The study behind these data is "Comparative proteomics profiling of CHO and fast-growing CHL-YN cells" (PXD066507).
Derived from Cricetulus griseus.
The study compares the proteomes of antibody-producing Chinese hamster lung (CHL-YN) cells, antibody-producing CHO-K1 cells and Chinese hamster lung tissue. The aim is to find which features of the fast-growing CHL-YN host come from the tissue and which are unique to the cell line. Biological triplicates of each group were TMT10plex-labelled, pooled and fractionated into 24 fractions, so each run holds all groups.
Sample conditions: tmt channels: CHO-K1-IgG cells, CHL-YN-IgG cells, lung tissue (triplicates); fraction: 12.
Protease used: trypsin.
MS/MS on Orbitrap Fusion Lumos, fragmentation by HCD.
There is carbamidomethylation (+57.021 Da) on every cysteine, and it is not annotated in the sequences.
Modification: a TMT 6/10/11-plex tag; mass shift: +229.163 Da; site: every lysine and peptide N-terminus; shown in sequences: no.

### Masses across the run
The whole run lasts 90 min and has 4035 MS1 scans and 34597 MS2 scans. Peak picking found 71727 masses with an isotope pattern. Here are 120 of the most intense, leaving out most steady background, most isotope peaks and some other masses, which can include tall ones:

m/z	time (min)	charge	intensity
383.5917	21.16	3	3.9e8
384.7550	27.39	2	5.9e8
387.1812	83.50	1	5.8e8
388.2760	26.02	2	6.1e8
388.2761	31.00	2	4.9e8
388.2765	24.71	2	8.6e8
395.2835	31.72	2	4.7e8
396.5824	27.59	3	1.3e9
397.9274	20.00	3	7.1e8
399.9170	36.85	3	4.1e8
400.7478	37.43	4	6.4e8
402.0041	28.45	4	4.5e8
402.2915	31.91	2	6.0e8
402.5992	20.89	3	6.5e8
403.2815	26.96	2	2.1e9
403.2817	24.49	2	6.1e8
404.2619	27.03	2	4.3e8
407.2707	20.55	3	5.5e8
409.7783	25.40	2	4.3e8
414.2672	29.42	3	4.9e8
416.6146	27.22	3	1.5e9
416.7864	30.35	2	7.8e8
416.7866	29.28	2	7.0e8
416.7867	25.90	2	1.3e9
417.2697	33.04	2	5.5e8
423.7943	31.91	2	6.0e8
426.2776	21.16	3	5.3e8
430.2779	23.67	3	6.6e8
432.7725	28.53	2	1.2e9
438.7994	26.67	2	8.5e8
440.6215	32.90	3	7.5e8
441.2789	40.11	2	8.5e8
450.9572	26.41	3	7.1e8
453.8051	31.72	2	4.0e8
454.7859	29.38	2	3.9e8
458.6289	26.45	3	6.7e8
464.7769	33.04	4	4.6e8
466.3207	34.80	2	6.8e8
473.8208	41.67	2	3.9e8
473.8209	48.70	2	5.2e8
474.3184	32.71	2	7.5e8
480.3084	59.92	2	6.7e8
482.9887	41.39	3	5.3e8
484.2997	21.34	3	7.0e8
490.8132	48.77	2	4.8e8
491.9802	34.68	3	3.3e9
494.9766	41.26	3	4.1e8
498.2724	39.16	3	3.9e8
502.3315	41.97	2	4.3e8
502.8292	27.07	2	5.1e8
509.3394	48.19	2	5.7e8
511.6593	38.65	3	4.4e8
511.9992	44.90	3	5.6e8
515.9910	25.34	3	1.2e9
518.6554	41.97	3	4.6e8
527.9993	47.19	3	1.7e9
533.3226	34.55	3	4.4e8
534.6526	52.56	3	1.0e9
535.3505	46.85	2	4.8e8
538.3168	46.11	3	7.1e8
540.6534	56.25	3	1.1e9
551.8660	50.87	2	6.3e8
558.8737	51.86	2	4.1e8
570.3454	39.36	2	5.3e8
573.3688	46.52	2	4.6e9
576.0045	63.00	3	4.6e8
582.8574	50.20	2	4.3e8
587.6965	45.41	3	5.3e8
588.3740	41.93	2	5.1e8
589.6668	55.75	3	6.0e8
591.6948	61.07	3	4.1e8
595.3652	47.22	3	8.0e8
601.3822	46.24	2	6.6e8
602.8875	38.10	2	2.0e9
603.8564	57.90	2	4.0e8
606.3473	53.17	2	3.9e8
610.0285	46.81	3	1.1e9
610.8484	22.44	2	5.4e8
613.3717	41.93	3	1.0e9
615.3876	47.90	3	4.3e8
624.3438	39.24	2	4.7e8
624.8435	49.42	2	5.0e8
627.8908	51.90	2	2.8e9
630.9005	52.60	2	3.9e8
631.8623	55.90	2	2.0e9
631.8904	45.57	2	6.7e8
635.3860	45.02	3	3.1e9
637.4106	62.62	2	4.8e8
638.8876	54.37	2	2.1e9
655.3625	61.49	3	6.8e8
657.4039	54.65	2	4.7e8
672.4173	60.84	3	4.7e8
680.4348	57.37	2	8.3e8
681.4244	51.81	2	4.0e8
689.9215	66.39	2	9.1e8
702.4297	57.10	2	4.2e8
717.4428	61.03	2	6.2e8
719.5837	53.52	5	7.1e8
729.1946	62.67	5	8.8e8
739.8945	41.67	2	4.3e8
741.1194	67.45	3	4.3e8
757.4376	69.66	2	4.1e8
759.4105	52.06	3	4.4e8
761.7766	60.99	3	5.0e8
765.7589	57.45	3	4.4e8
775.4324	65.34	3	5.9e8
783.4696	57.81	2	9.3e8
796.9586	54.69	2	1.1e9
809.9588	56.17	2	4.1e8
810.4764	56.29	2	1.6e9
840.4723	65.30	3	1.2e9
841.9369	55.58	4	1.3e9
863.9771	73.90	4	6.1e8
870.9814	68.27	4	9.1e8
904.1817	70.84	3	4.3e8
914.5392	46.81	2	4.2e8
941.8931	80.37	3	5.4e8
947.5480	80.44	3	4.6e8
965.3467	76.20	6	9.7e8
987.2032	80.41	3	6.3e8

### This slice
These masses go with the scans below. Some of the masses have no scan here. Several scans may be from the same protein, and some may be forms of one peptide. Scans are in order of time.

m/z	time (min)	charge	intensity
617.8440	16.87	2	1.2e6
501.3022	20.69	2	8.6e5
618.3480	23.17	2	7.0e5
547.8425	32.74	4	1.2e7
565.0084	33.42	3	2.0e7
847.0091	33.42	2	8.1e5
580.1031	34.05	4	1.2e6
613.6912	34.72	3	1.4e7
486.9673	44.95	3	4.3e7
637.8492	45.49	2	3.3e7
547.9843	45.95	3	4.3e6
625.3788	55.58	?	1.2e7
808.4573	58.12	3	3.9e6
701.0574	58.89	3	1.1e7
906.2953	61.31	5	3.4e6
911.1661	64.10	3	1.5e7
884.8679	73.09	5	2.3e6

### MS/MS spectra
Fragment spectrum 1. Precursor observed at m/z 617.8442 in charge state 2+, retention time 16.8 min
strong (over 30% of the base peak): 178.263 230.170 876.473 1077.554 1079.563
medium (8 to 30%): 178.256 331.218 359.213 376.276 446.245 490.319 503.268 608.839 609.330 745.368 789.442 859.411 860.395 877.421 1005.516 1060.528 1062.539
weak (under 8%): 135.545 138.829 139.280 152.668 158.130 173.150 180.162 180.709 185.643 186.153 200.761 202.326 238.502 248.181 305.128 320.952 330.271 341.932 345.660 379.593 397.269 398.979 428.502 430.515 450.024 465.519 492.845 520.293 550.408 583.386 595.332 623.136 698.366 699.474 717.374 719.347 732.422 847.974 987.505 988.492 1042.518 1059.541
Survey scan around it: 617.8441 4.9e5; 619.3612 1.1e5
Call: ESGNQNK (99%)
Peaks accounted for: {"376.276": "y1+ +K", "490.319": "y2+ +N", "732.422": "y4+ +NQ", "789.442": "y5+ +G", "876.473": "y6+ +S", "359.213": "b1+ +E", "446.245": "b2+ +S", "503.268": "b3+ +G", "745.368": "b5+ +NQ", "859.411": "b6+ +N", "331.218": "a1+", "717.374": "a5+", "608.839": "precursor-H2O++", "609.330": "precursor-NH3++", "230.170": "whole tag"}

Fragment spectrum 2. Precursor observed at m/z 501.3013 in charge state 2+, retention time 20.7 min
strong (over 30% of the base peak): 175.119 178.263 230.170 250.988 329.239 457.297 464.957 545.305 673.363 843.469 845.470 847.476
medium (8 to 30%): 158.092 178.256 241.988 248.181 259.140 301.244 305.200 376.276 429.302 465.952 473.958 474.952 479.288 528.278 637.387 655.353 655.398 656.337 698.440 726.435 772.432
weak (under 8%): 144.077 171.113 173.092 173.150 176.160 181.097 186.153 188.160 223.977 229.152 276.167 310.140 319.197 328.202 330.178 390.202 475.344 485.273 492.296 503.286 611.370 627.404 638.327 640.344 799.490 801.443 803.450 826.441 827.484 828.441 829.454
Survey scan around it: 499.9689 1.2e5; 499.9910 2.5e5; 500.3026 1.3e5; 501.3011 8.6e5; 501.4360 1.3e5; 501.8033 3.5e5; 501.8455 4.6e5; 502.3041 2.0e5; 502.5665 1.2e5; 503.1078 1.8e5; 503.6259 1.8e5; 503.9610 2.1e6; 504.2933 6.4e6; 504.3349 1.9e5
Call: VQPTATR (99%)
Peaks accounted for: {"175.119": "y1+ +R", "276.167": "y2+ +T", "545.305": "y5+ +PTA", "673.363": "y6+ +Q", "329.239": "b1+ +V", "457.297": "b2+ +Q", "655.398": "b4+ +PT", "726.435": "b5+ +A", "827.484": "b6+ +T", "158.092": "y1-NH3+", "259.140": "y2-NH3+", "330.178": "y3-NH3+", "528.278": "y5-NH3+", "655.353": "y6-H2O+", "656.337": "y6-NH3+", "637.387": "b4-H2O+", "301.244": "a1+", "429.302": "a2+", "627.404": "a4+", "698.440": "a5+", "799.490": "a6+", "492.296": "precursor-H2O++", "230.170": "whole tag"}

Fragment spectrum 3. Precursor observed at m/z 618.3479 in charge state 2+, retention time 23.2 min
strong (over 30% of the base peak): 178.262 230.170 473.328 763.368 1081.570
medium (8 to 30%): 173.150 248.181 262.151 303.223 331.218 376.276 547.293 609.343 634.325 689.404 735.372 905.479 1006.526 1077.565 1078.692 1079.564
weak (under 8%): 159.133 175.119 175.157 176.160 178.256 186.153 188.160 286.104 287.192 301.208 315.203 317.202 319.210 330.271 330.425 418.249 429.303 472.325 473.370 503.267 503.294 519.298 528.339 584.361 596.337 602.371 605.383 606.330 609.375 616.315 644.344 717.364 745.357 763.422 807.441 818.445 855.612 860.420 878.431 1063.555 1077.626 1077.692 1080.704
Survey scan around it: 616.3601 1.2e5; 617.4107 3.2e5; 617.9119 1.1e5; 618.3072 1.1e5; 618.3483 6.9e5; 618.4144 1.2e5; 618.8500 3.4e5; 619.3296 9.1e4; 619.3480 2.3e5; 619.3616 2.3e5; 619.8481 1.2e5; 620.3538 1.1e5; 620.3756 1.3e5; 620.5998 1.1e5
Call: TSESEPK (99%)
Peaks accounted for: {"376.276": "y1+ +K", "473.328": "y2+ +P", "602.371": "y3+ +E", "689.404": "y4+ +S", "818.445": "y5+ +E", "905.479": "y6+ +S", "331.218": "b1+ +T", "418.249": "b2+ +S", "547.293": "b3+ +E", "634.325": "b4+ +S", "763.368": "b5+ +E", "860.420": "b6+ +P", "584.361": "y3-H2O+", "616.315": "b4-H2O+", "745.357": "b5-H2O+", "303.223": "a1+", "519.298": "a3+", "606.330": "a4+", "735.372": "a5+", "609.343": "precursor-H2O++", "230.170": "whole tag"}

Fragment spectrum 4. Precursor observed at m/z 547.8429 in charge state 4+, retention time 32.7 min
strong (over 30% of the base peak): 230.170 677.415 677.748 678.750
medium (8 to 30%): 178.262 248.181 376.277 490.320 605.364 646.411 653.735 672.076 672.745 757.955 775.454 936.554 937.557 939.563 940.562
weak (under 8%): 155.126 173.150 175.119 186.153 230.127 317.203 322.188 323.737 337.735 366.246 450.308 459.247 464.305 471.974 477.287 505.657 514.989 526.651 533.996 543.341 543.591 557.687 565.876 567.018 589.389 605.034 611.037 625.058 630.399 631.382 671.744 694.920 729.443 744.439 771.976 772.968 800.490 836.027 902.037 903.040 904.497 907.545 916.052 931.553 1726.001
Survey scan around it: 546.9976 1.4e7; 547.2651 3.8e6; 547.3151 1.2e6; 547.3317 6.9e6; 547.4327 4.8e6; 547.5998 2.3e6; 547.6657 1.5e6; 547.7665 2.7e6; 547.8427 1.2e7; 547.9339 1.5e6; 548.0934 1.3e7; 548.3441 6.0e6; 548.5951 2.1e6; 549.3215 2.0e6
Call: SKGPVKEEGVNK (99%)
Peaks accounted for: {"376.277": "y1+ +K", "490.320": "y2+ +N", "589.389": "y3+ +V", "646.411": "y4+ +G", "775.454": "y5+ +E", "904.497": "y6+ +E", "631.382": "y7++ +K", "729.443": "y9++ +PV", "757.955": "y10++ +G", "317.203": "b1+ +S", "337.735": "b2++ +K", "366.246": "b3++ +G", "464.305": "b5++ +PV", "471.974": "b7+++ +KE", "771.976": "b8++ +E", "514.989": "b8+++", "800.490": "b9++ +G", "533.996": "b9+++", "567.018": "b10+++ +V", "605.034": "b11+++ +N", "543.341": "precursor-H2O++++", "543.591": "precursor-NH3++++", "230.170": "whole tag", "605.364": "b11+++ 13C"}

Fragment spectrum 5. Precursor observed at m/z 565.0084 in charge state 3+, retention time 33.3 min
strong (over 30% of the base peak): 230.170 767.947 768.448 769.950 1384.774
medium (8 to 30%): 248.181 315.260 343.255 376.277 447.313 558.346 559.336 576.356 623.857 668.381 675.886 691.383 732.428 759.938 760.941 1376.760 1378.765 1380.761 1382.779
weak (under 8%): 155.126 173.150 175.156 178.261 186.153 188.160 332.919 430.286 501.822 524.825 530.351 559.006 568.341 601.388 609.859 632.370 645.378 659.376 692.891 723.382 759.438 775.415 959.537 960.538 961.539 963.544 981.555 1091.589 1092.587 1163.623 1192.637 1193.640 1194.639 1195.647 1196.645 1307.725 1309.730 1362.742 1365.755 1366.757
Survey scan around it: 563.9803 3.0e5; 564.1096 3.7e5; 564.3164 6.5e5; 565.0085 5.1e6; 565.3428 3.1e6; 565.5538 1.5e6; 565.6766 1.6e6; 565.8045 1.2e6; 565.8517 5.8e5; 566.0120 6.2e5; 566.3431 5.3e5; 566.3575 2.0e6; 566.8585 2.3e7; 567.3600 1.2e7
Call: LSQSKDEAK (99%)
Peaks accounted for: {"376.277": "y1+ +K", "447.313": "y2+ +A", "576.356": "y3+ +E", "691.383": "y4+ +D", "524.825": "y5++ +K", "568.341": "y6++ +S", "632.370": "y7++ +Q", "675.886": "y8++ +S", "343.255": "b1+ +L", "430.286": "b2+ +S", "558.346": "b3+ +Q", "645.378": "b4+ +S", "501.822": "b5++ +K", "559.336": "b6++ +D", "623.857": "b7++ +E", "659.376": "b8++ +A", "315.260": "a1+", "530.351": "a3+", "559.006": "precursor-H2O+++", "230.170": "whole tag"}

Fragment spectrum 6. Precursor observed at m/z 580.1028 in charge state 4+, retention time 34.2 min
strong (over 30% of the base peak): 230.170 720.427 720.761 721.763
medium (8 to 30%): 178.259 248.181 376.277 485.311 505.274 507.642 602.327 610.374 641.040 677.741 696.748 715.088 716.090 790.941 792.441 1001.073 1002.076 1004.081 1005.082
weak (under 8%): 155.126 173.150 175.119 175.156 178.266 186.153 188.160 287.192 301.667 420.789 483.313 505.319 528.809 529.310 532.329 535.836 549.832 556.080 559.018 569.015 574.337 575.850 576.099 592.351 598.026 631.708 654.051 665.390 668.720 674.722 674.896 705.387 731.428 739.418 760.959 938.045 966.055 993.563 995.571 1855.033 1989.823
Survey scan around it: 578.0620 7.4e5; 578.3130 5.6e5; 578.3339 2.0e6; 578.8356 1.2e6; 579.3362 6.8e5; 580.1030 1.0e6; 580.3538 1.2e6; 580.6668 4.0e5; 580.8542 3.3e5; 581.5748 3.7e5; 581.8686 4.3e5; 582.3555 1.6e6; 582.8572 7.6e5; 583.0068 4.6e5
Call: GPVKEEGVNKSEK (90%)
Peaks accounted for: {"376.277": "y1+ +K", "505.319": "y2+ +E", "592.351": "y3+ +S", "532.329": "y5++ +NK", "610.374": "y7++ +GV", "674.896": "y8++ +E", "739.418": "y9++ +E", "677.741": "y12+++ +PVK", "287.192": "b1+ +G", "483.313": "b3+ +PV", "420.789": "b4++ +K", "485.311": "b5++ +E", "549.832": "b6++ +E", "574.337": "y3-H2O+", "575.850": "precursor-NH3++++", "230.170": "whole tag", "576.099": "precursor-NH3++++ 13C"}

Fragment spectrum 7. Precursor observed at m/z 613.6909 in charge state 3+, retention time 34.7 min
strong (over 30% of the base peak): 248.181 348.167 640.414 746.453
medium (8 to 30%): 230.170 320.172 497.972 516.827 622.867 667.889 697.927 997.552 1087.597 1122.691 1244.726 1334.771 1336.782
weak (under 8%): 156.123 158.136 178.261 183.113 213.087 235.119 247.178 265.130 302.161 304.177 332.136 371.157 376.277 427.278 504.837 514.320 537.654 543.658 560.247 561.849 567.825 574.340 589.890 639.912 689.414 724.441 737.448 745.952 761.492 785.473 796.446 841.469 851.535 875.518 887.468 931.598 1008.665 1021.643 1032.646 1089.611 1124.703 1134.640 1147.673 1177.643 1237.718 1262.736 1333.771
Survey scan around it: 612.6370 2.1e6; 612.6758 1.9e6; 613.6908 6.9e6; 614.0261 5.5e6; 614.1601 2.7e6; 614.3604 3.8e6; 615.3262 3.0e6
Call: unassigned

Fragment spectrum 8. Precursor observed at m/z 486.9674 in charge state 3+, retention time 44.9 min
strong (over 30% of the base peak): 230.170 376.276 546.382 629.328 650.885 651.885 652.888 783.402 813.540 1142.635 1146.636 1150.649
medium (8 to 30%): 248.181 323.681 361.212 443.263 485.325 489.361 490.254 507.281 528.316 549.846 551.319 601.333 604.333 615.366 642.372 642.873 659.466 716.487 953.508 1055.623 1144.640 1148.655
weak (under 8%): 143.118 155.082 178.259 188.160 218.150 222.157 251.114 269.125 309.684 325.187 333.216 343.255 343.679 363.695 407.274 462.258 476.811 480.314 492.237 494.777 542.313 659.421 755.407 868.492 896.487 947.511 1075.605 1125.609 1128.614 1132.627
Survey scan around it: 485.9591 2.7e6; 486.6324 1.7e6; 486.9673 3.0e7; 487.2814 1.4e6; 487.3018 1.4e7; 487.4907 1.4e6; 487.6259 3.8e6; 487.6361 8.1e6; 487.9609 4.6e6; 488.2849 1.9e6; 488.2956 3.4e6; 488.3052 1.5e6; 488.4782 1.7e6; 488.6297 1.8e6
Call: MERPGLGIK (99%)
Peaks accounted for: {"376.276": "y1+ +K", "489.361": "y2+ +I", "546.382": "y3+ +G", "659.466": "y4+ +L", "716.487": "y5+ +G", "813.540": "y6+ +P", "407.274": "y6++", "485.325": "y7++ +R", "549.846": "y8++ +E", "361.212": "b1+ +M", "490.254": "b2+ +E", "323.681": "b3++ +R", "542.313": "b8++", "476.811": "y7-NH3++", "629.328": "b3-NH3+", "363.695": "b4-NH3++", "783.402": "b5-NH3+", "896.487": "b6-NH3+", "953.508": "b7-NH3+", "333.216": "a1+", "462.258": "a2+", "325.187": "int PGLG", "230.170": "whole tag"}

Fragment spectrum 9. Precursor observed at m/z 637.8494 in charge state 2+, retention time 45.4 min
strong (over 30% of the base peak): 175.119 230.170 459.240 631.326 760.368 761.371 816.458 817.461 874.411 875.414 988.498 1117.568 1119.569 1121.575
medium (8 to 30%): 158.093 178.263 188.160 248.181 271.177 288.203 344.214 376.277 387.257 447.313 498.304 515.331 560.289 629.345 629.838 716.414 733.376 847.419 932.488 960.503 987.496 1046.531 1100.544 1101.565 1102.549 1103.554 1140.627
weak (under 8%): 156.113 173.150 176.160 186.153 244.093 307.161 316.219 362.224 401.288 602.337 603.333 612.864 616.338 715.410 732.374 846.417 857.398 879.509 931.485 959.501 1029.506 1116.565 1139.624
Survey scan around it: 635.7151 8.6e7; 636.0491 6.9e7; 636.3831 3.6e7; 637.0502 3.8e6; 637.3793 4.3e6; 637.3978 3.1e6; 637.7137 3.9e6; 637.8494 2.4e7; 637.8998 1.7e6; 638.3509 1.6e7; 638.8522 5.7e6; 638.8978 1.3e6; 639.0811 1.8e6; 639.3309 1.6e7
Call: NDTAENLLR (99%)
Peaks accounted for: {"175.119": "y1+ +R", "288.203": "y2+ +L", "401.288": "y3+ +L", "515.331": "y4+ +N", "715.410": "y6+ +AE", "816.458": "y7+ +T", "931.485": "y8+ +D", "344.214": "b1+ +N", "459.240": "b2+ +D", "560.289": "b3+ +T", "631.326": "b4+ +A", "760.368": "b5+ +E", "874.411": "b6+ +N", "987.496": "b7+ +L", "158.093": "y1-NH3+", "271.177": "y2-NH3+", "498.304": "y4-NH3+", "316.219": "a1+", "603.333": "a4+", "732.374": "a5+", "846.417": "a6+", "959.501": "a7+", "230.170": "whole tag"}

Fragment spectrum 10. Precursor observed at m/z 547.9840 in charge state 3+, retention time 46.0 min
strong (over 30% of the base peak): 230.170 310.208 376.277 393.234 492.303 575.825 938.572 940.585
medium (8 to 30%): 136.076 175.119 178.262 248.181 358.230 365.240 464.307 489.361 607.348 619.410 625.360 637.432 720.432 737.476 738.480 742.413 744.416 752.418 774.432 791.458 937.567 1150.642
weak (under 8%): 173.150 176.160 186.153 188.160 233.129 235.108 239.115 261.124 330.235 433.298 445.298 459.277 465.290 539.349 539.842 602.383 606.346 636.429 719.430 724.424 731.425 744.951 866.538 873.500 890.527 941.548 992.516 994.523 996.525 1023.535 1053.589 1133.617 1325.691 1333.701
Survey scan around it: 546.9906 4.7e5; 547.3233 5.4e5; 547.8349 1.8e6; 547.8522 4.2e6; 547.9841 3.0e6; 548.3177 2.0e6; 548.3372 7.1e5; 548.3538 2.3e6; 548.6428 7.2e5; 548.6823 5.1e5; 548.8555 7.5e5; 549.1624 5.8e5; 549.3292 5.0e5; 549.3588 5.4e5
Call: YVPYVGDSKR (99%)
Peaks accounted for: {"175.119": "y1+ +R", "619.410": "y3+ +SK", "310.208": "y3++", "791.458": "y5+ +GD", "890.527": "y6+ +V", "1053.589": "y7+ +Y", "1150.642": "y8+ +P", "575.825": "y8++", "625.360": "y9++ +V", "393.234": "b1+ +Y", "492.303": "b2+ +V", "752.418": "b4+ +PY", "1023.535": "b7+ +VGD", "602.383": "y3-NH3+", "774.432": "y5-NH3+", "873.500": "y6-NH3+", "1133.617": "y8-NH3+", "365.240": "a1+", "464.307": "a2+", "724.424": "a4+", "136.076": "Y immonium", "230.170": "whole tag"}

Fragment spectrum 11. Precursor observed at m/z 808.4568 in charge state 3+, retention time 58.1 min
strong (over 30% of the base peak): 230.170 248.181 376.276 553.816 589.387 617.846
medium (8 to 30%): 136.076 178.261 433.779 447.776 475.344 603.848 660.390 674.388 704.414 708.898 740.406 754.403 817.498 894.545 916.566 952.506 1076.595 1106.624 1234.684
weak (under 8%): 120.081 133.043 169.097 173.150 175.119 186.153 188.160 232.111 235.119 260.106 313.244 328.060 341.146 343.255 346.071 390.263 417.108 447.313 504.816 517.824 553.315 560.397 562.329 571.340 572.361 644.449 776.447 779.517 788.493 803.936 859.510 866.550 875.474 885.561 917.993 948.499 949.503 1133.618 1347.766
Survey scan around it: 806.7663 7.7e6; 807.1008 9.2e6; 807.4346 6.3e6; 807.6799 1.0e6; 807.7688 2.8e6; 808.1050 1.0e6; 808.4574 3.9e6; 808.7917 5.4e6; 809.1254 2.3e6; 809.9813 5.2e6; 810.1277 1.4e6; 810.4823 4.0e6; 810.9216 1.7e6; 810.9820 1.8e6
Call: GKYSPDQLCVLDNVK (99%)
Peaks accounted for: {"376.276": "y1+ +K", "475.344": "y2+ +V", "589.387": "y3+ +N", "704.414": "y4+ +D", "817.498": "y5+ +L", "916.566": "y6+ +V", "1076.595": "y7+ +C", "644.449": "b2+ +GK", "894.545": "b4+ +YS", "447.776": "b4++", "1106.624": "b6+ +PD", "553.816": "b6++", "1234.684": "b7+ +Q", "617.846": "b7++", "1347.766": "b8+ +L", "674.388": "b8++", "754.403": "b9++ +C", "803.936": "b10++ +V", "917.993": "b12++ +LD", "572.361": "y3-NH3+", "779.517": "a3+", "866.550": "a4+", "232.111": "int CV-CO", "260.106": "int CV", "341.146": "int PDQ", "133.043": "C(cam) immonium", "136.076": "Y immonium", "230.170": "whole tag"}

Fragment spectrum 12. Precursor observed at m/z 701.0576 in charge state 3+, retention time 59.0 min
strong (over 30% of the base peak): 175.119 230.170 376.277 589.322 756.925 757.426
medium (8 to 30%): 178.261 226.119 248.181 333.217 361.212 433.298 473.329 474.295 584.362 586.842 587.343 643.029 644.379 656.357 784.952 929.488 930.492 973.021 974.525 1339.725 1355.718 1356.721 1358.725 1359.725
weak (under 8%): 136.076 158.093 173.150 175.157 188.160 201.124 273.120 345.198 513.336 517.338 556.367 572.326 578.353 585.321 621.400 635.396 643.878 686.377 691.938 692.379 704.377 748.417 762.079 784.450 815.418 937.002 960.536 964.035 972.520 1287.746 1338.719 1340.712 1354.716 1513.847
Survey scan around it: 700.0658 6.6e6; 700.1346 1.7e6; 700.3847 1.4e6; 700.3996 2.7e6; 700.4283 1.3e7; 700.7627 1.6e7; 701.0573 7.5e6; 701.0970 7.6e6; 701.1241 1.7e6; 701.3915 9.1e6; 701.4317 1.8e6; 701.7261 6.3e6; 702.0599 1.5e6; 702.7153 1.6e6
Call: MLDPEKPQLGMIDR (99%)
Peaks accounted for: {"175.119": "y1+ +R", "704.377": "y6+", "929.488": "y8+ +PQ", "643.878": "y9++ +K", "756.925": "y11++ +PE", "361.212": "b1+ +M", "474.295": "b2+ +L", "589.322": "b3+ +D", "686.377": "b4+ +P", "815.418": "b5+ +E", "586.842": "b6++ +K", "784.450": "b10++", "964.035": "b13++ +MID", "158.093": "y1-NH3+", "273.120": "y2-NH3+", "748.417": "y11-NH3++", "333.217": "a1+", "584.362": "int PEK", "230.170": "whole tag", "587.343": "b6++ 13C", "930.492": "y8+ 13C"}

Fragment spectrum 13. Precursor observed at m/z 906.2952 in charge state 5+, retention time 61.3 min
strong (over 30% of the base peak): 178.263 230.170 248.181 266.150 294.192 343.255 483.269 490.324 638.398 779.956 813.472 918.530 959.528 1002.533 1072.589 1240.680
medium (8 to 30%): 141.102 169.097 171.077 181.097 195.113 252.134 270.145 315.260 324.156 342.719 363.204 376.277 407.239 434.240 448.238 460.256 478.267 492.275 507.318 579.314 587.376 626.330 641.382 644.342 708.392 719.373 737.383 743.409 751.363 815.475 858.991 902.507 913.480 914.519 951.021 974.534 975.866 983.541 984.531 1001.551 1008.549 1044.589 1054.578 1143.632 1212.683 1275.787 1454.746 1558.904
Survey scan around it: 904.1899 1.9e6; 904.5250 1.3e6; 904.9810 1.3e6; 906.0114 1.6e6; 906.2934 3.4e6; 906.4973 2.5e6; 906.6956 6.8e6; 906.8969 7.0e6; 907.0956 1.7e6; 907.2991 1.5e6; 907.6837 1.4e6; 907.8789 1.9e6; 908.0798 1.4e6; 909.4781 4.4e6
Call: IFPPETSAPAPPAPPPSVTSAPTAVNSSAPADKPLSNMK (99%)
Peaks accounted for: {"376.277": "y1+ +K", "507.318": "y2+ +M", "708.392": "y4+ +SN", "918.530": "y6+ +PL", "1275.787": "y7+ +K", "638.398": "y7++", "1558.904": "y10+ +PAD", "779.956": "y10++", "815.475": "y11++ +A", "858.991": "y12++ +S", "902.507": "y13++ +S", "959.528": "y14++ +N", "1044.589": "y16++ +AV", "1143.632": "y18++ +PT", "975.866": "y25+++", "343.255": "b1+ +I", "490.324": "b2+ +F", "587.376": "b3+ +P", "813.472": "b5+ +PE", "914.519": "b6+ +T", "1001.551": "b7+ +S", "1072.589": "b8+ +A", "1240.680": "b10+ +PA", "951.021": "y14-NH3++", "983.541": "b7-H2O+", "1054.578": "b8-H2O+", "315.260": "a1+", "1212.683": "a10+", "141.102": "int AP-CO", "169.097": "int AP", "195.113": "int PP", "252.134": "int APT-H2O", "266.150": "int PAP", "270.145": "int APT", "324.156": "int PPE", "363.204": "int PAPP", "434.240": "int PAPPA", "460.256": "int PPAPP", "478.267": "int PPPSV", "579.314": "int PPPSVT", "641.382": "int PADK", "230.170": "whole tag"}

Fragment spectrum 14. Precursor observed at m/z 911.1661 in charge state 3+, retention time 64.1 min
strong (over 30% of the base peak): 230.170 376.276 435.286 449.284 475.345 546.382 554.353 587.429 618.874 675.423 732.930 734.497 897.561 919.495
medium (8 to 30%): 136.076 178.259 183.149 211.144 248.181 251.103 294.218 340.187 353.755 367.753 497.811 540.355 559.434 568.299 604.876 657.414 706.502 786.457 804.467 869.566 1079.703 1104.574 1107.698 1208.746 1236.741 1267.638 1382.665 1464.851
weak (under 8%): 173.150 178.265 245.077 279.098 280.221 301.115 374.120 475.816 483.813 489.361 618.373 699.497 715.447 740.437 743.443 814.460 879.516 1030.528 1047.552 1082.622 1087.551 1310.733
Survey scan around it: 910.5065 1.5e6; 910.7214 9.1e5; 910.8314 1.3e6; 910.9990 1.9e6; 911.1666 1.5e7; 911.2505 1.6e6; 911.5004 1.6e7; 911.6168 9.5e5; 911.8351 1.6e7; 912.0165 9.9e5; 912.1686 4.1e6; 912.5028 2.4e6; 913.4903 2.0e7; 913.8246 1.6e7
Call: KFYPLEIDYGQDEEAVK (99%)
Peaks accounted for: {"376.276": "y1+ +K", "475.345": "y2+ +V", "546.382": "y3+ +A", "675.423": "y4+ +E", "804.467": "y5+ +E", "919.495": "y6+ +D", "1047.552": "y7+ +Q", "1104.574": "y8+ +G", "1267.638": "y9+ +Y", "1382.665": "y10+ +D", "587.429": "b1+ +K", "294.218": "b1++", "734.497": "b2+ +F", "367.753": "b2++", "897.561": "b3+ +Y", "449.284": "b3++", "497.811": "b4++ +P", "1107.698": "b5+ +L", "554.353": "b5++", "1236.741": "b6+ +E", "618.874": "b6++", "1464.851": "b8+ +ID", "732.930": "b8++", "814.460": "b9++ +Y", "657.414": "y4-H2O+", "786.457": "y5-H2O+", "1030.528": "y7-NH3+", "1087.551": "y8-NH3+", "559.434": "a1+", "706.502": "a2+", "869.566": "a3+", "1079.703": "a5+", "1208.746": "a6+", "183.149": "int PL-CO", "211.144": "int PL", "245.077": "int DE", "251.103": "int DY-CO", "279.098": "int DY", "301.115": "int GQD", "340.187": "int PLE", "374.120": "int DEE", "568.299": "int PLEID", "136.076": "Y immonium", "230.170": "whole tag"}

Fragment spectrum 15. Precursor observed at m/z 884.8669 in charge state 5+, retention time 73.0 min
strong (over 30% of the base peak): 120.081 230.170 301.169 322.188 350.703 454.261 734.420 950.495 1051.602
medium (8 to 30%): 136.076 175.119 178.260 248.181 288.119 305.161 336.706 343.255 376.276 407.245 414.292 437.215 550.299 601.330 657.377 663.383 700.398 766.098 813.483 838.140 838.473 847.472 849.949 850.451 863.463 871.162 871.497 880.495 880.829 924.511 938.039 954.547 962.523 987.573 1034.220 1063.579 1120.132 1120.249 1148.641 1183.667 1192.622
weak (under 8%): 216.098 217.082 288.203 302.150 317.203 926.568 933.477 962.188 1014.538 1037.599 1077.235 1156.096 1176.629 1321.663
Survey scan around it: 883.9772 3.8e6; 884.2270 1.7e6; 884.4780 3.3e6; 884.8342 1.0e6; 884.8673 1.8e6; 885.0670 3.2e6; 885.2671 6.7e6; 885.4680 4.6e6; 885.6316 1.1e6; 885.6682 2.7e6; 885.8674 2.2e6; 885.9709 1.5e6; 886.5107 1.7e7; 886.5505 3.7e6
Call: SHFVLIAGEPLREPVVQHGPFVMNTNEEISEAILDFR (99%)
Peaks accounted for: {"175.119": "y1+ +R", "322.188": "y2+ +F", "437.215": "y3+ +D", "550.299": "y4+ +L", "663.383": "y5+ +I", "734.420": "y6+ +A", "863.463": "y7+ +E", "950.495": "y8+ +S", "1063.579": "y9+ +I", "1192.622": "y10+ +E", "1321.663": "y11+ +E", "317.203": "b1+ +S", "454.261": "b2+ +H", "601.330": "b3+ +F", "301.169": "b3++", "700.398": "b4+ +V", "350.703": "b4++", "813.483": "b5+ +L", "407.245": "b5++", "926.568": "b6+ +I", "1183.667": "b9+ +AGE", "938.039": "b15++", "987.573": "b16++ +V", "1051.602": "b17++ +Q", "1120.132": "b18++ +H", "1148.641": "b19++ +G", "766.098": "b19+++", "847.472": "b21+++ +PF", "880.495": "b22+++ +V", "962.188": "b24+++ +MN", "305.161": "y2-NH3+", "933.477": "y8-NH3+", "216.098": "int NT", "217.082": "int SE", "288.119": "int SEA", "302.150": "int GPF", "120.081": "F immonium", "230.170": "whole tag", "880.829": "b22+++ 13C", "962.523": "b24+++ 13C"}

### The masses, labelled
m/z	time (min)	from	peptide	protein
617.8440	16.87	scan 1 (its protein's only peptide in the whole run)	ESGNQNK	Mical2 (rests on one peptide)
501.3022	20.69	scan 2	VQPTATR	Isyna1
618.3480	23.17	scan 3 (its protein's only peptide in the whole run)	TSESEPK	Tp53bp1 (rests on one peptide)
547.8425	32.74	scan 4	SKGPVKEEGVNK	a variant or close relative of PARP1
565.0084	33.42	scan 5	LSQSKDEAK	PARP1
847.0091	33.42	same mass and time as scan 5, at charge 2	LSQSKDEAK	PARP1
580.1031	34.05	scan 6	GPVKEEGVNKSEK	a variant or close relative of PARP1
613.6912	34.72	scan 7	no label	-
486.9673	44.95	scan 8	MERPGLGIK	Isyna1
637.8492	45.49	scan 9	NDTAENLLR	Isyna1
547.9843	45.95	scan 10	YVPYVGDSKR	Isyna1
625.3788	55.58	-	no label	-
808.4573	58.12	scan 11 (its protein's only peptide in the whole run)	GKYSPDQLCVLDNVK	Heatr3 (rests on one peptide)
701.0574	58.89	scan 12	MLDPEKPQLGMIDR	PARP1
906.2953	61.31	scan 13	IFPPETSAPAPPAPPPSVTSAPTAVNSSAPADKPLSNMK	a variant or close relative of PARP1
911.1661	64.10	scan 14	KFYPLEIDYGQDEEAVK	PARP1
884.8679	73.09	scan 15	SHFVLIAGEPLREPVVQHGPFVMNTNEEISEAILDFR	Pir

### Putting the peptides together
- Scans 2, 8, 9 and 10: 4 peptides of Inositol-3-phosphate synthase 1 (Isyna1, A0A061IMX3). These scans cover residues 41-47, 242-250, 385-394 and 508-516 of its 558 residues.
- Scans 4, 5, 6, 12, 13 and 14: 6 peptides of Poly [ADP-ribose] polymerase 1 (PARP1, Q9R152) or of its close relatives.